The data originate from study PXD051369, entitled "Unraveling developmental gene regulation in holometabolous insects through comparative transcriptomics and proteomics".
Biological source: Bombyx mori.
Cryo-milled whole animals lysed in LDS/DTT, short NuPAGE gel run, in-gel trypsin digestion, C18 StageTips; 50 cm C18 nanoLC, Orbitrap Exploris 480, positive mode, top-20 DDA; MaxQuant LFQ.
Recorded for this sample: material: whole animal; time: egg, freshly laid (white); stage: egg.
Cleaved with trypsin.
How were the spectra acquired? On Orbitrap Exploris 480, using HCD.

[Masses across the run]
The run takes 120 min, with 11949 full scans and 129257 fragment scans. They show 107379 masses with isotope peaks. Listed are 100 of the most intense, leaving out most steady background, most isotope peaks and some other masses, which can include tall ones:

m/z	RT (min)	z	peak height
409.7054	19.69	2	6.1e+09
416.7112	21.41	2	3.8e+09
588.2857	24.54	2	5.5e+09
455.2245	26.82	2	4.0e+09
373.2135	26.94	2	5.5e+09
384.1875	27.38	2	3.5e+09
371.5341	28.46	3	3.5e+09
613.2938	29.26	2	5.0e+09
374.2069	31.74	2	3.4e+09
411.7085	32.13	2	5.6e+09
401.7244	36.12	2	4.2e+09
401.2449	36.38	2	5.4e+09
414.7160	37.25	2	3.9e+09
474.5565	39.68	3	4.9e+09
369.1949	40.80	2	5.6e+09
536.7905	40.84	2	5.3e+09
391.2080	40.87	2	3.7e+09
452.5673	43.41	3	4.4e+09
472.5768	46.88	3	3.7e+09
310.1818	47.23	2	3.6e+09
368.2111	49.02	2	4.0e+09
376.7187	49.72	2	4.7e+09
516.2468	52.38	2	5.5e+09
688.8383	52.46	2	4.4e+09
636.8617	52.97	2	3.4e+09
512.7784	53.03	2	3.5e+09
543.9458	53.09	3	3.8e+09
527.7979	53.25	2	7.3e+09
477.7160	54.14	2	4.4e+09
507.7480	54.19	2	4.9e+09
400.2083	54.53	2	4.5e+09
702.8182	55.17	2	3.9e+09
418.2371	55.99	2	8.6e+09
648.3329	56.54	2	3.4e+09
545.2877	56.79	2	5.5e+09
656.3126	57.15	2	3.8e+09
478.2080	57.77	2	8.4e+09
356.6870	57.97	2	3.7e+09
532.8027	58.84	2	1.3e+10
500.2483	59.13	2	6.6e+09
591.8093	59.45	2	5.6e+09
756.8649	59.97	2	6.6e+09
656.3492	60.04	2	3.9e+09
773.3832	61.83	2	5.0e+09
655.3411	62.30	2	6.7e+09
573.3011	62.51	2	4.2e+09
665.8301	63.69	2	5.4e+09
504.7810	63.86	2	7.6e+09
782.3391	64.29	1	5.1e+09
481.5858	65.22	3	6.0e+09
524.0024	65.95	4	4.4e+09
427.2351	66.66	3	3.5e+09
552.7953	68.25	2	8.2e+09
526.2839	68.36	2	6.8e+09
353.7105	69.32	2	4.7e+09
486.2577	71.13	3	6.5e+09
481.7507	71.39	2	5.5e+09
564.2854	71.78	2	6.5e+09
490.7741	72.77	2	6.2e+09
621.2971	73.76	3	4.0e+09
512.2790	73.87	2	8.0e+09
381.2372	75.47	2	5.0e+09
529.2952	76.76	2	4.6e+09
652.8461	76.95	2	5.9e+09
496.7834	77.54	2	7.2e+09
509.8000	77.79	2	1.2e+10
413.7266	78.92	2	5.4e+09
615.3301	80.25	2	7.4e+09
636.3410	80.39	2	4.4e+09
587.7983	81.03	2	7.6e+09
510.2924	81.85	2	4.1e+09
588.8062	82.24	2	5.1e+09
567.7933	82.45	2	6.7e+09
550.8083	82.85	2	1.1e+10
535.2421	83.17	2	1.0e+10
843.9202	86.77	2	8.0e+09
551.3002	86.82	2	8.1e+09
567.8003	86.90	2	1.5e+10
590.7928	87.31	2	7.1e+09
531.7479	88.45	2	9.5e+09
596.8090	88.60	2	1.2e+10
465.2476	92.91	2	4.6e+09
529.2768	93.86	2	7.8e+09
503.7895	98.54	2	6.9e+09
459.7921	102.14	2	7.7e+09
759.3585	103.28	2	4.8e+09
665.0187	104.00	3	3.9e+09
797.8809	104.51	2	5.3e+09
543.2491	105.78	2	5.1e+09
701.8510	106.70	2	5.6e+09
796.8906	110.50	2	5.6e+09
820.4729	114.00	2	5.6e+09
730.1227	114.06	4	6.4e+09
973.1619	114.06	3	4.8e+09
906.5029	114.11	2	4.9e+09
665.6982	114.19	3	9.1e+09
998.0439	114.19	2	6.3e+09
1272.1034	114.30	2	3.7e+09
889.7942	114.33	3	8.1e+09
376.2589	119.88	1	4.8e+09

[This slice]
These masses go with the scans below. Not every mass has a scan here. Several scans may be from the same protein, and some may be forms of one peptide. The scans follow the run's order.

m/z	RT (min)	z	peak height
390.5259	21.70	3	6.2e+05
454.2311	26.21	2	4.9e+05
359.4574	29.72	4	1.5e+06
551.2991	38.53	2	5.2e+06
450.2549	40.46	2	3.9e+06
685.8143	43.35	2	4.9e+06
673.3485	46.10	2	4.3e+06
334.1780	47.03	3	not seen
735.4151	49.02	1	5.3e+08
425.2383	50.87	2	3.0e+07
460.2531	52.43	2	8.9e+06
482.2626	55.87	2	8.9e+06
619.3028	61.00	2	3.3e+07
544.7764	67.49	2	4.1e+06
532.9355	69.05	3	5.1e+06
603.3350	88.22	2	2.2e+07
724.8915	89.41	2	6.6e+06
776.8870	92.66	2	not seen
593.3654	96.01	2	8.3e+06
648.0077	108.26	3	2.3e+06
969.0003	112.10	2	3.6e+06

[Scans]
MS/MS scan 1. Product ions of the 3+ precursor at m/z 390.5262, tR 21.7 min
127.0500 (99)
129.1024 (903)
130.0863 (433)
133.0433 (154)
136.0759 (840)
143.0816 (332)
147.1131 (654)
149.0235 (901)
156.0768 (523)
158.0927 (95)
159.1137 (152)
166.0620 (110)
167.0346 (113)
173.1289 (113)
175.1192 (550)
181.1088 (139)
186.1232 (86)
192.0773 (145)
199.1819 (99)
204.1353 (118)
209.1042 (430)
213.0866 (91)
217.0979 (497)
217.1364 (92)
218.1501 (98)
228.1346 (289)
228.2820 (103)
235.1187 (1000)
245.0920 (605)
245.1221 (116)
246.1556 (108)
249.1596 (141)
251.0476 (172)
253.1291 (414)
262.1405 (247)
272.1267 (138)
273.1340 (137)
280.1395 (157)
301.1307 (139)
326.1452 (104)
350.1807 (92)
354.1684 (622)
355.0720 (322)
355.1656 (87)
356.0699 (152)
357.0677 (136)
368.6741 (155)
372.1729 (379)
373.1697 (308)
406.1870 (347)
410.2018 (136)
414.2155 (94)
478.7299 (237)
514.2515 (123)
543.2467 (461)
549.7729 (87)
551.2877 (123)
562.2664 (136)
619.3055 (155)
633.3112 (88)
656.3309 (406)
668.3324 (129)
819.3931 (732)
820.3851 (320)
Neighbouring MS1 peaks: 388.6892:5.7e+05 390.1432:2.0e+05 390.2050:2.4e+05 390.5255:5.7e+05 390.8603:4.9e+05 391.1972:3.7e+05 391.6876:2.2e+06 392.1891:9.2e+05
Peptide: AAAHYLHC(+57.02)AR (0.99)
From: Maestro heat-like repeat-containing protein family member 1 (A0A8R2LUN3)
Fragment annotation: 175.1192 [y1], 246.1556 [y2], 406.1870 [y3], 543.2467 [y4], 272.1267 [y4^2], 656.3309 [y5], 819.3931 [y6], 410.2018 [y6^2], 478.7299 [y7^2], 514.2515 [y8^2], 549.7729 [y9^2], 143.0816 [b2], 158.0927 [y1-NH3], 186.1232 [a3], 280.1395 [internal-AAH], 414.2155 [internal-HYL], 133.0433 [immonium C(cam)], 136.0759 [immonium Y]

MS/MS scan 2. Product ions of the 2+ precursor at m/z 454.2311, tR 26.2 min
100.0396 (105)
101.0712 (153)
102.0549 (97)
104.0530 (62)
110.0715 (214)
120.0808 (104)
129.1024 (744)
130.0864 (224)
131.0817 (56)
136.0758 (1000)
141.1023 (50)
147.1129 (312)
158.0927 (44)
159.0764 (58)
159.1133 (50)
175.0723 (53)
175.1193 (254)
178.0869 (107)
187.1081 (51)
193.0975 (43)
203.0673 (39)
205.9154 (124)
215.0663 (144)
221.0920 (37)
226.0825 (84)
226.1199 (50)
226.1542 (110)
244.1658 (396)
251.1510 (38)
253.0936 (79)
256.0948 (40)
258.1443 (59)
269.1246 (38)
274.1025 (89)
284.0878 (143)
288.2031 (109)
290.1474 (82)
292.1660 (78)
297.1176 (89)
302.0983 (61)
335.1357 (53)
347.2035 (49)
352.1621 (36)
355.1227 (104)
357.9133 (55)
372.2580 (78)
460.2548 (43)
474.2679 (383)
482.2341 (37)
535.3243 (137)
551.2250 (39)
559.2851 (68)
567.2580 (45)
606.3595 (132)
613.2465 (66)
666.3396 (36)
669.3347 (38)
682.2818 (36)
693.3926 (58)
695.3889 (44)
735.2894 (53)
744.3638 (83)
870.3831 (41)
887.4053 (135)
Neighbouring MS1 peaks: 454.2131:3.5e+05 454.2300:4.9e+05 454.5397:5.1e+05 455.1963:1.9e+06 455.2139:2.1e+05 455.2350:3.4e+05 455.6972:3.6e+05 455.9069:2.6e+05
Peptide: (+42.01)-GDSAYKPK (0.99)
From: Cytochrome c oxidase assembly factor 3 (A0A8R2G8V3)
Fragment annotation: 147.1129 [y1], 244.1658 [y2], 372.2580 [y3], 535.3243 [y4], 606.3595 [y5], 693.3926 [y6], 347.2035 [y6^2], 100.0396 [b1], 215.0663 [b2], 302.0983 [b3], 129.1024 [y1-H2O], 130.0864 [y1-NH3], 226.1542 [y2-H2O], 284.0878 [b3-H2O], 355.1227 [b4-H2O], 274.1025 [a3], 131.0817 [internal-SA-CO], 159.0764 [internal-SA], 175.0723 [internal-DS-CO], 203.0673 [internal-DS], 292.1660 [internal-YK], 460.2548 [internal-AYKP], 136.0758 [immonium Y]

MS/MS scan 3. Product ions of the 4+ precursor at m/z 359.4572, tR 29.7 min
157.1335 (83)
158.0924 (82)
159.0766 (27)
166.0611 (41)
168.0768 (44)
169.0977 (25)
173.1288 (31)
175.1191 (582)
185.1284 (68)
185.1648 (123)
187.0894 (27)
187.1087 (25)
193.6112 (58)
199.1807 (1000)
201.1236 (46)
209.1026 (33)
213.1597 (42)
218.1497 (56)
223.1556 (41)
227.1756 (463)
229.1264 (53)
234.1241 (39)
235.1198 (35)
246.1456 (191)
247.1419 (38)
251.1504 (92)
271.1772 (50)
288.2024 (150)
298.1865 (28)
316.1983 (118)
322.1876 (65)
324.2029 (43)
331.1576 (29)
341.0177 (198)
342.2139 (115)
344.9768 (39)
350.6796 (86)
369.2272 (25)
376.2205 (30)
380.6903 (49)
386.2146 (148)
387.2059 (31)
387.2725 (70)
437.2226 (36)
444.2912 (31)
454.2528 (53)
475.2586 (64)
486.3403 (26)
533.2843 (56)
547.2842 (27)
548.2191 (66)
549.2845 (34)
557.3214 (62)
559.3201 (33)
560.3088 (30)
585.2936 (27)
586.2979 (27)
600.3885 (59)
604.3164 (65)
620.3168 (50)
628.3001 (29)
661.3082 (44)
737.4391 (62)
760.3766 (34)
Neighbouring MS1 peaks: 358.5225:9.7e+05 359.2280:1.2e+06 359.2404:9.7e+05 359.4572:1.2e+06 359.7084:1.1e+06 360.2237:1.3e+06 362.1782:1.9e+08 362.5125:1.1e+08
Peptide: ALHPAAHHNVVLR (0.99)
From: Maestro heat-like repeat-containing protein family member 1 (A0A8R2LUN3)
Fragment annotation: 175.1191 [y1], 288.2024 [y2], 387.2725 [y3], 486.3403 [y4], 600.3885 [y5], 737.4391 [y6], 369.2272 [y6^2], 557.3214 [y10^2], 185.1284 [b2], 322.1876 [b3], 158.0924 [y1-NH3], 271.1772 [y2-NH3], 157.1335 [a2], 628.3001 [internal-PAAHHN]

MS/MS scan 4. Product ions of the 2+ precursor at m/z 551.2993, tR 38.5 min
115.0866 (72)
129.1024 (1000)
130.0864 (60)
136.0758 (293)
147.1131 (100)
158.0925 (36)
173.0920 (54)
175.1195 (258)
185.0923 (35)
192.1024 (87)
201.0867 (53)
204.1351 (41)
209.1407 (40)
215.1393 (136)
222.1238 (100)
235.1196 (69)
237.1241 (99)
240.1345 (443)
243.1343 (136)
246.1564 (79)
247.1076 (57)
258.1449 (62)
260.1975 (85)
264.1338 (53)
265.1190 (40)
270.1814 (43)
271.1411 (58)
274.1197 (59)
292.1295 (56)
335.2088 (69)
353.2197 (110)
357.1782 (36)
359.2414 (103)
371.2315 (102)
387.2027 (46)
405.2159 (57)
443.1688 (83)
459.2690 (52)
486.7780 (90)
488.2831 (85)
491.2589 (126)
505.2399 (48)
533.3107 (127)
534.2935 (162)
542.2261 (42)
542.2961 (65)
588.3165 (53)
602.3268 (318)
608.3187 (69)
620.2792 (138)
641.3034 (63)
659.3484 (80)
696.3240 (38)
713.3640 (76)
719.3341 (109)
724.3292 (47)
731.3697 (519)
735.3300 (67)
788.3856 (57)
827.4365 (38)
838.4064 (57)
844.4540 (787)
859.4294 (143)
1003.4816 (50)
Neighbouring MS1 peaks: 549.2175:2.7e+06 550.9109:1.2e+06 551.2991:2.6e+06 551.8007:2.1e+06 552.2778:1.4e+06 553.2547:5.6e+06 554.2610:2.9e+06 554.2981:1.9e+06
Peptide: EKLENELAR (0.99)
From: UBX domain-containing protein 4 (A0A8R2M2T8)
Fragment annotation: 175.1195 [y1], 246.1564 [y2], 359.2414 [y3], 488.2831 [y4], 602.3268 [y5], 731.3697 [y6], 844.4540 [y7], 486.7780 [y8^2], 258.1449 [b2], 371.2315 [b3], 158.0925 [y1-NH3], 713.3640 [y6-H2O], 240.1345 [b2-H2O], 353.2197 [b3-H2O], 542.2961 [p-H2O^2], 215.1393 [internal-LE-CO], 243.1343 [internal-LE], 357.1782 [internal-LEN]
Probably co-isolated: VGNLVDSNER (2+), giving 271.1411 [b3], 505.2399 [y4], 719.3341 [y6], 1003.4816 [y9]

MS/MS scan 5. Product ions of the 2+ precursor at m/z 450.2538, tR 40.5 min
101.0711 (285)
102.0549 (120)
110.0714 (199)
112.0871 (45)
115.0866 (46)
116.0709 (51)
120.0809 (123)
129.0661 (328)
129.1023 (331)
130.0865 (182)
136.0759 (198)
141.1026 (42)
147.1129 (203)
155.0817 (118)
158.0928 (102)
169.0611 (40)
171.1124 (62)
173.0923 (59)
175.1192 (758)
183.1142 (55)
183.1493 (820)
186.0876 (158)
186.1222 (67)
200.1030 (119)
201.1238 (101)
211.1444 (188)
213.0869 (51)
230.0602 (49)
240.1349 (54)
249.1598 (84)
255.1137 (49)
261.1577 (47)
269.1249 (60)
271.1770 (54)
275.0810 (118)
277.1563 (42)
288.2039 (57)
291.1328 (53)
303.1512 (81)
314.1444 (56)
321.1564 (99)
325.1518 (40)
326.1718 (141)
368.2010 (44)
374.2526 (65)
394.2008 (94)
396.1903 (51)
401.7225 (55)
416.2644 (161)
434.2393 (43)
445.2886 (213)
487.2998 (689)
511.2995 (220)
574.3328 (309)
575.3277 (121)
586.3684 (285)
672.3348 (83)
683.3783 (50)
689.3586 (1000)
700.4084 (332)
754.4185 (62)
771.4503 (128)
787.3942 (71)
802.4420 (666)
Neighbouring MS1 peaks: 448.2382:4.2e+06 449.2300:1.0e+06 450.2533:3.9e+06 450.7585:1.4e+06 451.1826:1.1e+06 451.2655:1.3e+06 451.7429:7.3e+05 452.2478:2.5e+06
Peptide: GAANVAQLR (0.90)
From: Maestro heat-like repeat-containing protein family member 1 (A0A8R2LUN3)
Fragment annotation: 175.1192 [y1], 288.2039 [y2], 416.2644 [y3], 487.2998 [y4], 586.3684 [y5], 700.4084 [y6], 771.4503 [y7], 129.0661 [b2], 200.1030 [b3], 314.1444 [b4], 158.0928 [y1-NH3], 271.1770 [y2-NH3], 683.3783 [y6-NH3], 754.4185 [y7-NH3], 396.1903 [b5-NH3], 101.0711 [a2], 112.0871 [immonium R-NH3]

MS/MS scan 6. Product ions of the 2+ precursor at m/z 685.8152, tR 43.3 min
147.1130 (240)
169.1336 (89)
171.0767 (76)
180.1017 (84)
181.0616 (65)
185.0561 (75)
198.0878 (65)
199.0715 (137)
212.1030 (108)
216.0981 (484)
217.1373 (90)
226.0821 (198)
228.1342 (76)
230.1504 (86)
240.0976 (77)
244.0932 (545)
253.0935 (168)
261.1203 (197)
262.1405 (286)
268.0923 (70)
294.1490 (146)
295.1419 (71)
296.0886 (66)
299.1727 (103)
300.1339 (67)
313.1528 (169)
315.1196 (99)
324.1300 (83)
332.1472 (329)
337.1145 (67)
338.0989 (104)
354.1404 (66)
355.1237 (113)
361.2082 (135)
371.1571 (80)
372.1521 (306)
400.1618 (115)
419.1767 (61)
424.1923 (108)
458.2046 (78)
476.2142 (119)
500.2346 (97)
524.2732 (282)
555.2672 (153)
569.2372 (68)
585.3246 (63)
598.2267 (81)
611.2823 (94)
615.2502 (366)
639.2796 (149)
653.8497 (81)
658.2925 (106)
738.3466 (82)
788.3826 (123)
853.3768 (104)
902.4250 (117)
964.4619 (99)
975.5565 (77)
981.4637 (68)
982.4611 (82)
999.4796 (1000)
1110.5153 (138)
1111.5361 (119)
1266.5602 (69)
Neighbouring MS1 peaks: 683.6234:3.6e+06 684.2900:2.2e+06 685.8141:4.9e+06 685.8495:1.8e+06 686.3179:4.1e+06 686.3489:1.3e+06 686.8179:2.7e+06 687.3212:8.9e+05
Peptide: NEQPNTYYVDK (0.99)
From: Heme oxygenase (732895, Q1HQ88)
Fragment annotation: 147.1130 [y1], 262.1405 [y2], 361.2082 [y3], 524.2732 [y4], 788.3826 [y6], 902.4250 [y7], 999.4796 [y8], 244.0932 [b2], 372.1521 [b3], 981.4637 [y8-H2O], 982.4611 [y8-NH3], 1110.5153 [y9-NH3], 555.2672 [y9-H2O^2], 226.0821 [b2-H2O], 354.1404 [b3-H2O], 355.1237 [b3-NH3], 216.0981 [a2], 212.1030 [internal-PN], 295.1419 [internal-PNT-H2O], 313.1528 [internal-PNT], 476.2142 [internal-PNTY], 639.2796 [internal-PNTYY], 738.3466 [internal-PNTYYV]

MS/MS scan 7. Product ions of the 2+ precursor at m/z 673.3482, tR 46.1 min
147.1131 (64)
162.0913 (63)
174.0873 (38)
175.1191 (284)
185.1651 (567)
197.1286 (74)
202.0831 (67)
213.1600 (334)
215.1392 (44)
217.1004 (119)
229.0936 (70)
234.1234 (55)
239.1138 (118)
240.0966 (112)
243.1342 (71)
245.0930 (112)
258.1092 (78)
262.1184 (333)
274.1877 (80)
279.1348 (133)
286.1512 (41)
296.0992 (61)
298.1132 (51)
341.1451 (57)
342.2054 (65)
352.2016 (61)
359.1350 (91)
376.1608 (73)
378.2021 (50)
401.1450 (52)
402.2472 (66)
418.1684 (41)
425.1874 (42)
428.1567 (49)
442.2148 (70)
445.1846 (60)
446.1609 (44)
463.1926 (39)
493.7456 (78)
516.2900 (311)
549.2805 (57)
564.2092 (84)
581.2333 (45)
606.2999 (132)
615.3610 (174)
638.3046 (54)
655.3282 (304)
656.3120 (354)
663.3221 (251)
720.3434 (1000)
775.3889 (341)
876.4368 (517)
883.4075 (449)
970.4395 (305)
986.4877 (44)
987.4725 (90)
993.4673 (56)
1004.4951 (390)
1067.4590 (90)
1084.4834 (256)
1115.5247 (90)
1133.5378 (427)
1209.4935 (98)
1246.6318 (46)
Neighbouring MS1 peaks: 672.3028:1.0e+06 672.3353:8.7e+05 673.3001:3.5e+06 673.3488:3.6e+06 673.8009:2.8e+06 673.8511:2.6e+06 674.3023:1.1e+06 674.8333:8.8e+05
Peptide: VLEQTC(+57.02)VNQVR (0.99)
From: Maestro heat-like repeat-containing protein family member 1 (A0A8R2LUN3)
Fragment annotation: 175.1191 [y1], 274.1877 [y2], 402.2472 [y3], 516.2900 [y4], 615.3610 [y5], 775.3889 [y6], 876.4368 [y7], 1004.4951 [y8], 1133.5378 [y9], 1246.6318 [y10], 213.1600 [b2], 342.2054 [b3], 986.4877 [y8-H2O], 987.4725 [y8-NH3], 493.7456 [y8-H2O^2], 1115.5247 [y9-H2O], 185.1651 [a2]

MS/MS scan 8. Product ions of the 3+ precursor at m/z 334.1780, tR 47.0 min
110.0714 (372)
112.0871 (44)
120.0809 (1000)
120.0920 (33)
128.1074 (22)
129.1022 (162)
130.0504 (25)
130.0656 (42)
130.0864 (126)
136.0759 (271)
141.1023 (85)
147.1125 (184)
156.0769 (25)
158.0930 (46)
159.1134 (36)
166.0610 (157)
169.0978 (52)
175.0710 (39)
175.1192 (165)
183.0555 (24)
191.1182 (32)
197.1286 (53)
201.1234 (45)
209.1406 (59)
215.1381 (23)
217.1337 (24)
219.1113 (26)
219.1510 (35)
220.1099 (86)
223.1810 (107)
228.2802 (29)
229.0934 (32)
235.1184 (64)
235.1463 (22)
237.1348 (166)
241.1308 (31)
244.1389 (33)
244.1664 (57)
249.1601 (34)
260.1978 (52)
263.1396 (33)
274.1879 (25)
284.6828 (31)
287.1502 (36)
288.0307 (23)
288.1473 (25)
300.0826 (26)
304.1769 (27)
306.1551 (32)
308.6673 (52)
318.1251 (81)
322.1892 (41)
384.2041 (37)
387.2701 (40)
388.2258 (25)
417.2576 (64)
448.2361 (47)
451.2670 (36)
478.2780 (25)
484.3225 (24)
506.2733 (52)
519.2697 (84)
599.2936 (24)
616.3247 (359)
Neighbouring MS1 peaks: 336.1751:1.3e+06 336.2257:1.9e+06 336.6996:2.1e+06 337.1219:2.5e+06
Peptide: FVHPALC(+57.02)R at M+1 (0.90)
From: Uncharacterized protein (A0A8R2GAS4)
Fragment annotation: 175.1192 [y1], 448.2361 [y3], 519.2697 [y4], 616.3247 [y5], 308.6673 [y5^2], 384.2041 [b3], 241.1308 [b4^2], 158.0930 [y1-NH3], 318.1251 [y2-NH3], 599.2936 [y5-NH3], 219.1510 [a2], 141.1023 [internal-PA-CO], 169.0978 [internal-PA], 209.1406 [internal-VH-CO], 235.1184 [internal-HP], 237.1348 [internal-VH], 306.1551 [internal-HPA], 110.0714 [immonium H], 112.0871 [immonium R-NH3], 120.0809 [immonium F]

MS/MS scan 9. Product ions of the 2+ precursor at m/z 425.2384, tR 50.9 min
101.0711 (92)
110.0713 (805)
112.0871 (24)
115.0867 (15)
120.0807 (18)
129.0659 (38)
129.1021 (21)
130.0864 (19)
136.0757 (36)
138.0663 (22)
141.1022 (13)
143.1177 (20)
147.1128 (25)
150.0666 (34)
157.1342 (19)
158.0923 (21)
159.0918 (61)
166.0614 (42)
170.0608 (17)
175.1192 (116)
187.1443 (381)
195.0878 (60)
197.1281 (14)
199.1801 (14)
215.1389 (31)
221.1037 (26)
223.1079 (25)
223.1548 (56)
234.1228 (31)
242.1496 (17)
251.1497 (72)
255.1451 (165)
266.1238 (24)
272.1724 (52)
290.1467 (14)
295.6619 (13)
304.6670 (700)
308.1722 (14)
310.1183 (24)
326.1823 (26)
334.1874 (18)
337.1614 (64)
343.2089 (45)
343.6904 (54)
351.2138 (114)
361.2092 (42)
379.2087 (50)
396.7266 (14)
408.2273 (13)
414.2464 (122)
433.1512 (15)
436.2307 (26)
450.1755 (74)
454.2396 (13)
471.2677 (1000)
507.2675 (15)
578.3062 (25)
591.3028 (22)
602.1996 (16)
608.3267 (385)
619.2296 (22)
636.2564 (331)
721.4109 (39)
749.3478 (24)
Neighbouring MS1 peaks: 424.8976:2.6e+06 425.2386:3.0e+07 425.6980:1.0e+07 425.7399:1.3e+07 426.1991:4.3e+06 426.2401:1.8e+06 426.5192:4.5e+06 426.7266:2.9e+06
Peptide: HIQAQPR (0.45); alternatively HIQQAPR (0.30)
The peaks leave doubt about the order of one residue pair.
From: GST C-terminal domain-containing protein (A0A8R2AMZ9), if the peptide is right
Fragment annotation, assuming the first: 175.1192 [y1], 272.1724 [y2], 471.2677 [y4], 251.1497 [b2], 379.2087 [b3], 578.3062 [b5], 158.0923 [y1-NH3], 255.1451 [y2-NH3], 454.2396 [y4-NH3], 223.1548 [a2], 351.2138 [a3], 242.1496 [internal-IQ], 101.0711 [immonium Q], 110.0713 [immonium H], 112.0871 [immonium R-NH3]

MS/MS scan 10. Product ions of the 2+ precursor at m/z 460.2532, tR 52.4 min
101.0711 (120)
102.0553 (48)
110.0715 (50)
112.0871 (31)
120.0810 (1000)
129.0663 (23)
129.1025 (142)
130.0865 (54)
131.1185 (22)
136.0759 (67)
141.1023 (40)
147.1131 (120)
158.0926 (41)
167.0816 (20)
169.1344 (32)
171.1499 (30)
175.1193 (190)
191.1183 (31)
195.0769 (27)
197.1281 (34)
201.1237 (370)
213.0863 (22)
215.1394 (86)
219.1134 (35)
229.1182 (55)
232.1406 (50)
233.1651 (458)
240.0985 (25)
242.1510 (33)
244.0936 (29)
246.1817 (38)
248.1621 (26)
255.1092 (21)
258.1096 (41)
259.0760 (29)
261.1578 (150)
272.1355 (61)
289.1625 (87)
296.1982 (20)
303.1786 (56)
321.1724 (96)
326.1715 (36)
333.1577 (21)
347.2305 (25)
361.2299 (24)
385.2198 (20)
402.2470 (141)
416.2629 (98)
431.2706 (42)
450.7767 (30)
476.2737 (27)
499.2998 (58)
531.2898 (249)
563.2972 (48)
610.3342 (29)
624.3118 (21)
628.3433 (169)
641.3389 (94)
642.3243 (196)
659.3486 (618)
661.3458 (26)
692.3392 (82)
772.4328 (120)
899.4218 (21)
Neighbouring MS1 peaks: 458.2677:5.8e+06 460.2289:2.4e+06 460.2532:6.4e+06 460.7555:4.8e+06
Peptide: FLQEINR (0.99)
From: GST C-terminal domain-containing protein (A0A8R2AMZ9)
Fragment annotation: 175.1193 [y1], 289.1625 [y2], 402.2470 [y3], 531.2898 [y4], 659.3486 [y5], 772.4328 [y6], 261.1578 [b2], 158.0926 [y1-NH3], 272.1355 [y2-NH3], 385.2198 [y3-NH3], 641.3389 [y5-H2O], 642.3243 [y5-NH3], 321.1724 [y5-H2O^2], 233.1651 [a2], 240.0985 [internal-QE-H2O], 242.1510 [internal-LQ], 258.1096 [internal-QE], 101.0711 [immonium Q], 102.0553 [immonium E], 112.0871 [immonium R-NH3], 120.0810 [immonium F]
Probably co-isolated: DIEM(+15.99)LAGR (2+), giving 229.1182 [b2], 232.1406 [y2], 303.1786 [y3], 416.2629 [y4], 563.2972 [y5], 692.3392 [y6]

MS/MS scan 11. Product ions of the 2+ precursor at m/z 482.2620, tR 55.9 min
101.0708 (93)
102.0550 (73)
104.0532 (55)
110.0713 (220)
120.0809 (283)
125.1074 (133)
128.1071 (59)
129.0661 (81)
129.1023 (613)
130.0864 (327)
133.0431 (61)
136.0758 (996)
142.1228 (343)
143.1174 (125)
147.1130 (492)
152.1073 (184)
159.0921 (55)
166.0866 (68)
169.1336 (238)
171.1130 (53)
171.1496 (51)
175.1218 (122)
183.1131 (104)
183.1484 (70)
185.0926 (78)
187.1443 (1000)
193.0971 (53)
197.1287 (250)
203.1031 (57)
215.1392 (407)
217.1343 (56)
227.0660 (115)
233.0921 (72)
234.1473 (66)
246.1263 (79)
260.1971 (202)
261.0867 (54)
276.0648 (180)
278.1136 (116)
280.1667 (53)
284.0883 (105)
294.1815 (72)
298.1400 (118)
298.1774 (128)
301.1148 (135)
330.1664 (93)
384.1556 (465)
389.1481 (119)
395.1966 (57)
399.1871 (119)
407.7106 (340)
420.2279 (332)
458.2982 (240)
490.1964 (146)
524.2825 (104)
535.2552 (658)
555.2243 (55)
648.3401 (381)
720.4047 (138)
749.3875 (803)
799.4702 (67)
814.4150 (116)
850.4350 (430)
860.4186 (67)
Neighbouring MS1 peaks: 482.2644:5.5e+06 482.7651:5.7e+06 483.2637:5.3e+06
Peptide: LTTIDC(+57.02)IK (0.99)
From: Maestro heat-like repeat-containing protein family member 1 (A0A8R2LUN3)
Fragment annotation: 147.1130 [y1], 260.1971 [y2], 420.2279 [y3], 535.2552 [y4], 648.3401 [y5], 749.3875 [y6], 850.4350 [y7], 215.1392 [b2], 129.1023 [y1-H2O], 130.0864 [y1-NH3], 197.1287 [b2-H2O], 298.1774 [b3-H2O], 187.1443 [a2], 185.0926 [internal-TT-H2O], 203.1031 [internal-TT], 276.0648 [internal-DC(+57.02)], 330.1664 [internal-TID], 389.1481 [internal-IDC(+57.02)], 490.1964 [internal-TIDC(+57.02)], 133.0431 [immonium C(cam)]

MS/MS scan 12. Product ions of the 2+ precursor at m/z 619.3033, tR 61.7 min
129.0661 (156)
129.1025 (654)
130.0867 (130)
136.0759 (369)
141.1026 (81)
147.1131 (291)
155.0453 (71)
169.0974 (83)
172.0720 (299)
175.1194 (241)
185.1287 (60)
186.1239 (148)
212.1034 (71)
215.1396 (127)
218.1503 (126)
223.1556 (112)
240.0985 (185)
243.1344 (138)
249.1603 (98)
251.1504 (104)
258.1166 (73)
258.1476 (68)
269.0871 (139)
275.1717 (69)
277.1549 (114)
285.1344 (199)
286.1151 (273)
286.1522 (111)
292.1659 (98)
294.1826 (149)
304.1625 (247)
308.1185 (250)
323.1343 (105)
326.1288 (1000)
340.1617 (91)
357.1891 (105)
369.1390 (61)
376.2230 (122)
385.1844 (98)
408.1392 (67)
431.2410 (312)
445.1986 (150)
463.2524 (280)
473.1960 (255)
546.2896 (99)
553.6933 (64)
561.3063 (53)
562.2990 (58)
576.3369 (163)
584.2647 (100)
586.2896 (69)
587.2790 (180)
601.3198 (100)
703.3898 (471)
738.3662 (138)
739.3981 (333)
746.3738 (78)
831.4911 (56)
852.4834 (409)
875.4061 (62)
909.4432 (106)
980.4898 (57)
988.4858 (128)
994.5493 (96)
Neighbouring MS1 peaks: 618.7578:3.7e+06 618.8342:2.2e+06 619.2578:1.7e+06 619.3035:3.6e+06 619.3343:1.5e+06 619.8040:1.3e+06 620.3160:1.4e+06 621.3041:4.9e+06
Peptide: EQEIDEYIAK (0.90)
From: Uncharacterized protein (A0A8R2GAS4)
Fragment annotation: 147.1131 [y1], 218.1503 [y2], 738.3662 [y6], 980.4898 [y8], 129.1025 [y1-H2O], 130.0867 [y1-NH3], 240.0985 [b2-H2O], 369.1390 [b3-H2O], 136.0759 [immonium Y]

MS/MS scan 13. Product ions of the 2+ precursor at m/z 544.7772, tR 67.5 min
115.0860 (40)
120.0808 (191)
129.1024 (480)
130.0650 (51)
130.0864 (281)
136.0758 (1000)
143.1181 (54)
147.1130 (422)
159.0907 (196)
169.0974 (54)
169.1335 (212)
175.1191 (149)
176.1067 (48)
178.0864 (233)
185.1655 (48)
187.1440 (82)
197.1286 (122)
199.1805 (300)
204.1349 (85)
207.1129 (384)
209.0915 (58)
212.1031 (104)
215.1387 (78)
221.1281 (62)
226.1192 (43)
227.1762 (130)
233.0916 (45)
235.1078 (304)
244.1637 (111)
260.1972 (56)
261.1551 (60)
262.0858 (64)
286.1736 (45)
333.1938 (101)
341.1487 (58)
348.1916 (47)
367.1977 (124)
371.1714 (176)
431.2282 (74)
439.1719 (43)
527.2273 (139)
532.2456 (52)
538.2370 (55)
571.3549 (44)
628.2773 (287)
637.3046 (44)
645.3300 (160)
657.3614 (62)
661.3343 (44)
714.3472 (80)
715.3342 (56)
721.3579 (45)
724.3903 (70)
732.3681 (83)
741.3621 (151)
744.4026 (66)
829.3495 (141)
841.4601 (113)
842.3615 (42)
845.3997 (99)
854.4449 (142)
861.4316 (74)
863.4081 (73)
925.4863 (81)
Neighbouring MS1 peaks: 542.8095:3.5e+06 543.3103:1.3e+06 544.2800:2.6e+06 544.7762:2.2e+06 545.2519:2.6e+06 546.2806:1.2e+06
Peptide: YALITC(+57.02)YGK (0.99)
From: Maestro heat-like repeat-containing protein family member 1 (A0A8R2LUN3)
Fragment annotation: 147.1130 [y1], 204.1349 [y2], 367.1977 [y3], 527.2273 [y4], 628.2773 [y5], 741.3621 [y6], 854.4449 [y7], 925.4863 [y8], 235.1078 [b2], 348.1916 [b3], 129.1024 [y1-H2O], 130.0864 [y1-NH3], 207.1129 [a2], 187.1440 [internal-IT-CO], 197.1286 [internal-IT-H2O], 199.1805 [internal-LI-CO], 215.1387 [internal-IT], 227.1762 [internal-LI], 262.0858 [internal-TC(+57.02)], 538.2370 [internal-ITC(+57.02)Y], 136.0758 [immonium Y]

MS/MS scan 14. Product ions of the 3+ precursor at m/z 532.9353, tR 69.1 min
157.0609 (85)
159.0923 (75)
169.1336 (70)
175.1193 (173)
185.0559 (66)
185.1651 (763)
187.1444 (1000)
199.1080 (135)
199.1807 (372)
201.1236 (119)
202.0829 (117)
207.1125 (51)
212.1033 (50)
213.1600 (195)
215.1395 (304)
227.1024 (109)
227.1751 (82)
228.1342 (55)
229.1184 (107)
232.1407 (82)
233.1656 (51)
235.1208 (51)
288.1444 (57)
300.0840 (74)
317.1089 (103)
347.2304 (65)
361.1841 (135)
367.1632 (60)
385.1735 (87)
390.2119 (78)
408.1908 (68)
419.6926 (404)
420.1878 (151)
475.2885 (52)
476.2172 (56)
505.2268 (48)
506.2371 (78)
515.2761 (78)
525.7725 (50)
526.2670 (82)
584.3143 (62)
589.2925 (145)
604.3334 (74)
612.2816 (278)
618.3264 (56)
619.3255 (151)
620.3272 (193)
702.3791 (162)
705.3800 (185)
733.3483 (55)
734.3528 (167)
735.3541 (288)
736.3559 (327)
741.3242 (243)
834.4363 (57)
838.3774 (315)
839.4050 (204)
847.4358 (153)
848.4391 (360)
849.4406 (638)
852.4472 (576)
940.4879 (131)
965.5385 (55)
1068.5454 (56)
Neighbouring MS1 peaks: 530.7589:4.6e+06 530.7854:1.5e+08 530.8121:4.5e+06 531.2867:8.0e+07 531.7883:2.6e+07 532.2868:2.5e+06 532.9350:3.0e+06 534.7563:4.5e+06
Peptide: SNDLVQTHLLDEGR (0.90)
From: Maestro heat-like repeat-containing protein family member 1 (A0A8R2LUN3)
Fragment annotation: 175.1193 [y1], 232.1407 [y2], 361.1841 [y3], 589.2925 [y5], 702.3791 [y6], 940.4879 [y8], 1068.5454 [y9], 584.3143 [y10^2], 202.0829 [b2], 317.1089 [b3], 525.7725 [y9-H2O^2], 526.2670 [y9-NH3^2], 185.0559 [b2-NH3], 300.0840 [b3-NH3]
Probably co-isolated: VIFTEQTVK (2+), giving 213.1600 [b2], 347.2304 [y3], 475.2885 [y4], 604.3334 [y5], 705.3800 [y6], 852.4472 [y7], 965.5385 [y8]

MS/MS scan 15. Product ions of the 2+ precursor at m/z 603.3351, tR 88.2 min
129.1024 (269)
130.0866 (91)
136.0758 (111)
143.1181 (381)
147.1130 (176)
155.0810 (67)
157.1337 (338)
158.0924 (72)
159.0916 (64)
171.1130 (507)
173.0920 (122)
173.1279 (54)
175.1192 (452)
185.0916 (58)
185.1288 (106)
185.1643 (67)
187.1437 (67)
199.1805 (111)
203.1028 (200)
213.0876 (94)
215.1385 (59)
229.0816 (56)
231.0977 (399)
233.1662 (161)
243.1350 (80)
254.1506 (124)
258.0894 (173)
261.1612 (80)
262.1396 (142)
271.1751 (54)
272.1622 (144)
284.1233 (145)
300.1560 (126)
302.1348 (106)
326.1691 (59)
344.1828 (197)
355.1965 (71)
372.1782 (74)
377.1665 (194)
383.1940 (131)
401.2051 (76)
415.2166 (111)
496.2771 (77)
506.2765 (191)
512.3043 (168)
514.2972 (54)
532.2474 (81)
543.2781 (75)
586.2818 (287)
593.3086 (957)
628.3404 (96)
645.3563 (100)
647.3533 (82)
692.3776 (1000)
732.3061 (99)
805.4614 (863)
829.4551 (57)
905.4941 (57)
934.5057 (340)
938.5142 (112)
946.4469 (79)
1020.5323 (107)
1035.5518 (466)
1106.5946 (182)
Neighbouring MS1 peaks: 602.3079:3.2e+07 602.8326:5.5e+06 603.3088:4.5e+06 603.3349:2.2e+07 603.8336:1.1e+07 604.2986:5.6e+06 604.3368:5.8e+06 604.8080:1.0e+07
Peptide: VATELVSSMLR (0.90)
From: Maestro heat-like repeat-containing protein family member 1 (A0A8R2LUN3)
Fragment annotation: 175.1192 [y1], 506.2765 [y4], 593.3086 [y5], 692.3776 [y6], 805.4614 [y7], 934.5057 [y8], 1035.5518 [y9], 1106.5946 [y10], 171.1130 [b2], 272.1622 [b3], 401.2051 [b4], 158.0924 [y1-NH3], 271.1751 [y2-NH3], 254.1506 [b3-H2O], 383.1940 [b4-H2O], 496.2771 [b5-H2O], 143.1181 [a2], 155.0810 [internal-AT-H2O], 173.0920 [internal-AT], 203.1028 [internal-TE-CO], 213.0876 [internal-TE-H2O], 215.1385 [internal-EL-CO], 231.0977 [internal-TE], 243.1350 [internal-EL], 284.1233 [internal-ATE-H2O], 302.1348 [internal-ATE], 326.1691 [internal-TEL-H2O], 344.1828 [internal-TEL], 415.2166 [internal-ATEL]

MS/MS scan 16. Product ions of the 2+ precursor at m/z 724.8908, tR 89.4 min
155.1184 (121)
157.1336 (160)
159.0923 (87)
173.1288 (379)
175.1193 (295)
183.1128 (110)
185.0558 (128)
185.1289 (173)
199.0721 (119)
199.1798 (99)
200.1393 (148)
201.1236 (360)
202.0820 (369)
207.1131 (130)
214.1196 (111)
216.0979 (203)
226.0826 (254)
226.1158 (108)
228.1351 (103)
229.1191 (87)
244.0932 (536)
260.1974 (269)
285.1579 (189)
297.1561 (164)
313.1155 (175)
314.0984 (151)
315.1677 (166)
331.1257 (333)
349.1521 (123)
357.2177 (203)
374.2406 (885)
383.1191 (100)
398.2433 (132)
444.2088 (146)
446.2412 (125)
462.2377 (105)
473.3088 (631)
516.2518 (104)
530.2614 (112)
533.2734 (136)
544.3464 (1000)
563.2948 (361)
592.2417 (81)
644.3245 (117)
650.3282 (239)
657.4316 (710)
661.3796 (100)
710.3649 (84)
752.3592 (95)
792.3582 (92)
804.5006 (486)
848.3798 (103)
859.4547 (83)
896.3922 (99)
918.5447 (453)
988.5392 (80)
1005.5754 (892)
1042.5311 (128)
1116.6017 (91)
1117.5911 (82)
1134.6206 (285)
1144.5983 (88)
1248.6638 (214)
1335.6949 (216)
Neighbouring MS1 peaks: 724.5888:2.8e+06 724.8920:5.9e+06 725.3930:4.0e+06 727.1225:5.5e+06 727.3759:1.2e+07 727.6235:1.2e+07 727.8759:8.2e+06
Peptide: LSNESNFLAVNLK (0.99)
From: UBX domain-containing protein 4 (A0A8R2M2T8)
Fragment annotation: 260.1974 [y2], 374.2406 [y3], 473.3088 [y4], 544.3464 [y5], 657.4316 [y6], 804.5006 [y7], 918.5447 [y8], 1005.5754 [y9], 1134.6206 [y10], 1248.6638 [y11], 1335.6949 [y12], 201.1236 [b2], 315.1677 [b3], 444.2088 [b4], 792.3582 [b7], 357.2177 [y3-NH3], 1116.6017 [y10-H2O], 1117.5911 [y10-NH3], 183.1128 [b2-H2O], 297.1561 [b3-H2O], 173.1288 [a2], 157.1336 [internal-LA-CO], 185.1289 [internal-LA], 200.1393 [internal-NL-CO], 202.0820 [internal-SN], 214.1196 [internal-VN], 216.0979 [internal-NE-CO], 226.0826 [internal-NE-H2O], 228.1351 [internal-NL], 244.0932 [internal-NE], 285.1579 [internal-AVN], 313.1155 [internal-SNE-H2O], 331.1257 [internal-SNE], 349.1521 [internal-SNF], 398.2433 [internal-LAVN], 446.2412 [internal-NFLA], 462.2377 [internal-SNFL]

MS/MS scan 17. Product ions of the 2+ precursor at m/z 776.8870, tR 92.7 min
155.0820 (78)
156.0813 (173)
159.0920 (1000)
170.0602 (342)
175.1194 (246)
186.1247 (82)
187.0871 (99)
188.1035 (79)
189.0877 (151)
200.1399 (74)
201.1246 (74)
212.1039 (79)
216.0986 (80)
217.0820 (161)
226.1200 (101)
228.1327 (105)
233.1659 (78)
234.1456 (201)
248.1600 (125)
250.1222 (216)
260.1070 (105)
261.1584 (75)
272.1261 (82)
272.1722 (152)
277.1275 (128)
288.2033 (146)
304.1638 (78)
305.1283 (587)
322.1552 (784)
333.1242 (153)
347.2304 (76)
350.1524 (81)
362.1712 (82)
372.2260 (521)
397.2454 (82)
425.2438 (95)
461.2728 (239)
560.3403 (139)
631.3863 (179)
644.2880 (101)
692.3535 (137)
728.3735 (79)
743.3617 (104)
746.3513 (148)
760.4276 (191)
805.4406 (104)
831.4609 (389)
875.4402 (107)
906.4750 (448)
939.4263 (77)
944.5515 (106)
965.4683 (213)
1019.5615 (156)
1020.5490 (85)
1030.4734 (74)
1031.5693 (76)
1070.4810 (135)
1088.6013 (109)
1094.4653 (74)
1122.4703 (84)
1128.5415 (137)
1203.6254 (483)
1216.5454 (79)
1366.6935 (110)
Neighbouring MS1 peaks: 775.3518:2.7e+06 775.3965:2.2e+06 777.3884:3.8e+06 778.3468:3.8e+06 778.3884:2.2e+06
Peptide: WYN(+0.98)GSIAEAVNLSK (0.90)
From: UBX domain-containing protein 4 (A0A8R2M2T8)
Fragment annotation: 234.1456 [y2], 347.2304 [y3], 461.2728 [y4], 560.3403 [y5], 631.3863 [y6], 760.4276 [y7], 831.4609 [y8], 944.5515 [y9], 1031.5693 [y10], 1088.6013 [y11], 1203.6254 [y12], 1366.6935 [y13], 350.1524 [b2], 322.1552 [a2], 272.1261 [internal-AEA], 159.0920 [immonium W]

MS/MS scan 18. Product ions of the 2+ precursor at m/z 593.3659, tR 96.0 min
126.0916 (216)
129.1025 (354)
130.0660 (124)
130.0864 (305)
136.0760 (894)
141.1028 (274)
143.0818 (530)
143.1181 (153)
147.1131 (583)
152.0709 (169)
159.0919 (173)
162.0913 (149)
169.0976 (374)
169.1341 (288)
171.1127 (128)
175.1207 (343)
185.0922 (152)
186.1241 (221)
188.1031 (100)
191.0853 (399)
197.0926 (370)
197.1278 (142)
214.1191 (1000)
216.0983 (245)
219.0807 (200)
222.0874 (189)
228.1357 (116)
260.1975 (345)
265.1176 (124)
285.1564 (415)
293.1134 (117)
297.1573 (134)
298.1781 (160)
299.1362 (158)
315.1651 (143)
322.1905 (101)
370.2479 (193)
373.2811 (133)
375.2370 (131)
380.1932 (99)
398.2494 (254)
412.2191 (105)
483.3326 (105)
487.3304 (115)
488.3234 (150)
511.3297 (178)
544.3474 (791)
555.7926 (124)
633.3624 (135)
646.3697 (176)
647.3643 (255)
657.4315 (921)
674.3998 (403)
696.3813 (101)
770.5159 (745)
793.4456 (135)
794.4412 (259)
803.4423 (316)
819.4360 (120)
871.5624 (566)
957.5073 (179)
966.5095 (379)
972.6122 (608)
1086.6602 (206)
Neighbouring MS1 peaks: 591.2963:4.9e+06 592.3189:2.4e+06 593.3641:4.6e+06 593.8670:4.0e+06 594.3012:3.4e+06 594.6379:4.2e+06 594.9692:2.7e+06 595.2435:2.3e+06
Peptide: VNTTLLGNIIK (0.99)
From: Maestro heat-like repeat-containing protein family member 1 (A0A8R2LUN3)
Fragment annotation: 147.1131 [y1], 260.1975 [y2], 373.2811 [y3], 487.3304 [y4], 544.3474 [y5], 657.4315 [y6], 770.5159 [y7], 871.5624 [y8], 972.6122 [y9], 1086.6602 [y10], 214.1191 [b2], 315.1651 [b3], 129.1025 [y1-H2O], 130.0864 [y1-NH3], 197.0926 [b2-NH3], 297.1573 [b3-H2O], 186.1241 [a2], 143.1181 [internal-LG-CO], 171.1127 [internal-LG], 188.1031 [internal-NT-CO], 216.0983 [internal-NT], 228.1357 [internal-NI], 285.1564 [internal-LGN]
Probably co-isolated: SMYEWLTVR (2+), giving 175.1207 [y1], 219.0807 [b2], 375.2370 [y3], 488.3234 [y4], 674.3998 [y5], 803.4423 [y6], 966.5095 [y7]

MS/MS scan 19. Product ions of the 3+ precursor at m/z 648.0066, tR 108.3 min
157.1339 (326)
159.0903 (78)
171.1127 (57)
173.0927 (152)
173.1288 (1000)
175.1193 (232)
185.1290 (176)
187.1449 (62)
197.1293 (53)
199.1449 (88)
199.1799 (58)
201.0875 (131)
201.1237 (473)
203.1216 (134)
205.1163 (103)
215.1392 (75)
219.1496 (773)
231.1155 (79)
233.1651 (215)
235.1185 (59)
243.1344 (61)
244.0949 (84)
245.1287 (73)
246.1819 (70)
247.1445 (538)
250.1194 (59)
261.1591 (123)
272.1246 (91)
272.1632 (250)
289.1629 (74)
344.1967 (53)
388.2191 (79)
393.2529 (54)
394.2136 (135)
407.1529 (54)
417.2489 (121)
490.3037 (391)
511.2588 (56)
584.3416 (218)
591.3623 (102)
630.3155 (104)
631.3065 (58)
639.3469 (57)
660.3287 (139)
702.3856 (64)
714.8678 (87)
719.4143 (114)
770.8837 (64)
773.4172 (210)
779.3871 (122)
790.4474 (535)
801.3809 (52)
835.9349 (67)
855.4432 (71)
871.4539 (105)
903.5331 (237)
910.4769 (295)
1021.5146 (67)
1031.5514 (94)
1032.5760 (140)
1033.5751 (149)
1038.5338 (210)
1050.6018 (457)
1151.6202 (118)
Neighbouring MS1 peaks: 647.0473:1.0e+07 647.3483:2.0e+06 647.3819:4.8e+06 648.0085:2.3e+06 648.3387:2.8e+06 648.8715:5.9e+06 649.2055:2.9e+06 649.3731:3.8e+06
Peptide: SLALENYLQHLQDLER (0.99)
From: Heme oxygenase (732895, Q1HQ88)
Fragment annotation: 175.1193 [y1], 417.2489 [y3], 660.3287 [y5], 773.4172 [y6], 910.4769 [y7], 1038.5338 [y8], 1151.6202 [y9], 714.8678 [y11^2], 779.3871 [y12^2], 835.9349 [y13^2], 871.4539 [y14^2], 201.1237 [b2], 272.1632 [b3], 1021.5146 [y8-NH3], 511.2588 [y8-NH3^2], 770.8837 [y12-NH3^2], 173.1288 [a2]
Probably co-isolated: FVFLAQTPFVK (2+), giving 246.1819 [y2], 247.1445 [b2], 393.2529 [y3], 394.2136 [b3], 490.3037 [y4], 719.4143 [y6], 790.4474 [y7], 903.5331 [y8], 1050.6018 [y9]

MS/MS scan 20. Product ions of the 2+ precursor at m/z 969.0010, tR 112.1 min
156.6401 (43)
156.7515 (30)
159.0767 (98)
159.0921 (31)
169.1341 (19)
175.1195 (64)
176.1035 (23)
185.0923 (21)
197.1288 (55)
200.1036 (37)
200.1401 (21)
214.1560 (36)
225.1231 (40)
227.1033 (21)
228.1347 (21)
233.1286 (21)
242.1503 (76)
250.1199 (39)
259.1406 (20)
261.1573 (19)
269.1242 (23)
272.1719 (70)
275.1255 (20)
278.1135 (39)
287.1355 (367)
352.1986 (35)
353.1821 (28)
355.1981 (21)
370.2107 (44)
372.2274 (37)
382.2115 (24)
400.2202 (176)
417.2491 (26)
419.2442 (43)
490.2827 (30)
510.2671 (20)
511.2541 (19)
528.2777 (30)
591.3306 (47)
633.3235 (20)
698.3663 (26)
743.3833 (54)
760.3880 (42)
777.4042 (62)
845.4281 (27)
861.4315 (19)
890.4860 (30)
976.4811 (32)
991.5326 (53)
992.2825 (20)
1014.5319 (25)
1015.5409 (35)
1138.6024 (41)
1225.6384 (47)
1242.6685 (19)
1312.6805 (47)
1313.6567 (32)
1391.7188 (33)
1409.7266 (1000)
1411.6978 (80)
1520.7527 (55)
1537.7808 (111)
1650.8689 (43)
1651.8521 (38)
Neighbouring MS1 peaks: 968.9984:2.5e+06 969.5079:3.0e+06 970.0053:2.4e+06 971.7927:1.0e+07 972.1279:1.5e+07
Peptide: SAQLQPSSFTLWTAFPR (0.99)
From: UBX domain-containing protein 4 (A0A8R2M2T8)
Fragment annotation: 175.1195 [y1], 272.1719 [y2], 419.2442 [y3], 490.2827 [y4], 591.3306 [y5], 777.4042 [y6], 890.4860 [y7], 991.5326 [y8], 1138.6024 [y9], 1225.6384 [y10], 1312.6805 [y11], 1409.7266 [y12], 1537.7808 [y13], 1650.8689 [y14], 159.0767 [b2], 287.1355 [b3], 400.2202 [b4], 528.2777 [b5], 760.3880 [y6-NH3], 1391.7188 [y12-H2O], 1520.7527 [y13-NH3], 269.1242 [b3-H2O], 382.2115 [b4-H2O], 510.2671 [b5-H2O], 511.2541 [b5-NH3], 259.1406 [a3], 372.2274 [a4], 185.0923 [internal-PS], 200.1036 [internal-AQ], 214.1560 [internal-QL-CO], 242.1503 [internal-QL], 370.2107 [internal-QLQ], 633.3235 [internal-PSSFTL], 159.0921 [immonium W]

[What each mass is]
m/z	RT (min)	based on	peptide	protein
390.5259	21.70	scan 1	AAAHYLHC(+57.02)AR	Maestro heat-like repeat-containing protein family member 1 (A0A8R2LUN3)
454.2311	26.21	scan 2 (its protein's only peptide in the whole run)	(+42.01)-GDSAYKPK	Cytochrome c oxidase assembly factor 3 (A0A8R2G8V3) (rests on one peptide)
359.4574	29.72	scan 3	ALHPAAHHNVVLR	Maestro heat-like repeat-containing protein family member 1 (A0A8R2LUN3)
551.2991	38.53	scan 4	EKLENELAR	UBX domain-containing protein 4 (A0A8R2M2T8)
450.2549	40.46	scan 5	GAANVAQLR	Maestro heat-like repeat-containing protein family member 1 (A0A8R2LUN3)
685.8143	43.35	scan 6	NEQPNTYYVDK	Heme oxygenase (Q1HQ88)
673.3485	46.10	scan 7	VLEQTC(+57.02)VNQVR	Maestro heat-like repeat-containing protein family member 1 (A0A8R2LUN3)
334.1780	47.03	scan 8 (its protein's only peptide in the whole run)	FVHPALC(+57.02)R at M+1	Uncharacterized protein (A0A8R2GAS4) (rests on one peptide)
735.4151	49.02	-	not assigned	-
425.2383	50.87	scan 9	HIQAQPR (only a guess)	GST C-terminal domain-containing protein (A0A8R2AMZ9), if the peptide is right
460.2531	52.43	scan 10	FLQEINR	GST C-terminal domain-containing protein (A0A8R2AMZ9)
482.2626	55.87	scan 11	LTTIDC(+57.02)IK	Maestro heat-like repeat-containing protein family member 1 (A0A8R2LUN3)
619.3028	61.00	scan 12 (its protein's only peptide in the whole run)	EQEIDEYIAK	Uncharacterized protein (A0A8R2GAS4) (rests on one peptide)
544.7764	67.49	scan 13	YALITC(+57.02)YGK	Maestro heat-like repeat-containing protein family member 1 (A0A8R2LUN3)
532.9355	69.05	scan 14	SNDLVQTHLLDEGR	Maestro heat-like repeat-containing protein family member 1 (A0A8R2LUN3)
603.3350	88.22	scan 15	VATELVSSMLR	Maestro heat-like repeat-containing protein family member 1 (A0A8R2LUN3)
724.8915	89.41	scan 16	LSNESNFLAVNLK	UBX domain-containing protein 4 (A0A8R2M2T8)
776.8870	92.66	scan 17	WYN(+0.98)GSIAEAVNLSK	UBX domain-containing protein 4 (A0A8R2M2T8)
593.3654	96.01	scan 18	VNTTLLGNIIK	Maestro heat-like repeat-containing protein family member 1 (A0A8R2LUN3)
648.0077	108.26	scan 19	SLALENYLQHLQDLER	Heme oxygenase (Q1HQ88)
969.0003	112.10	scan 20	SAQLQPSSFTLWTAFPR	UBX domain-containing protein 4 (A0A8R2M2T8)

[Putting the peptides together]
- Scans 1, 3, 5, 7, 11, 13, 14, 15 and 18: 9 peptides of Maestro heat-like repeat-containing protein family member 1 (A0A8R2LUN3). These scans cover residues 60-81, 87-97, 732-740, 788-800, 980-987, 1379-1387, 1524-1537 and 1565-1574 of its 1651 residues.
- Scans 4, 16, 17 and 20: 4 peptides of UBX domain-containing protein 4 (A0A8R2M2T8). These scans cover residues 3-16, 49-61, 266-274 and 351-367 of its 488 residues.
- Scans 6 and 19: 2 peptides of Heme oxygenase (732895, Q1HQ88). These scans cover residues 99-114 and 149-159 of its 245 residues.
- Scans 8 and 12: 2 peptides of Uncharacterized protein (A0A8R2GAS4). These scans cover residues 91-98 and 100-109 of its 722 residues.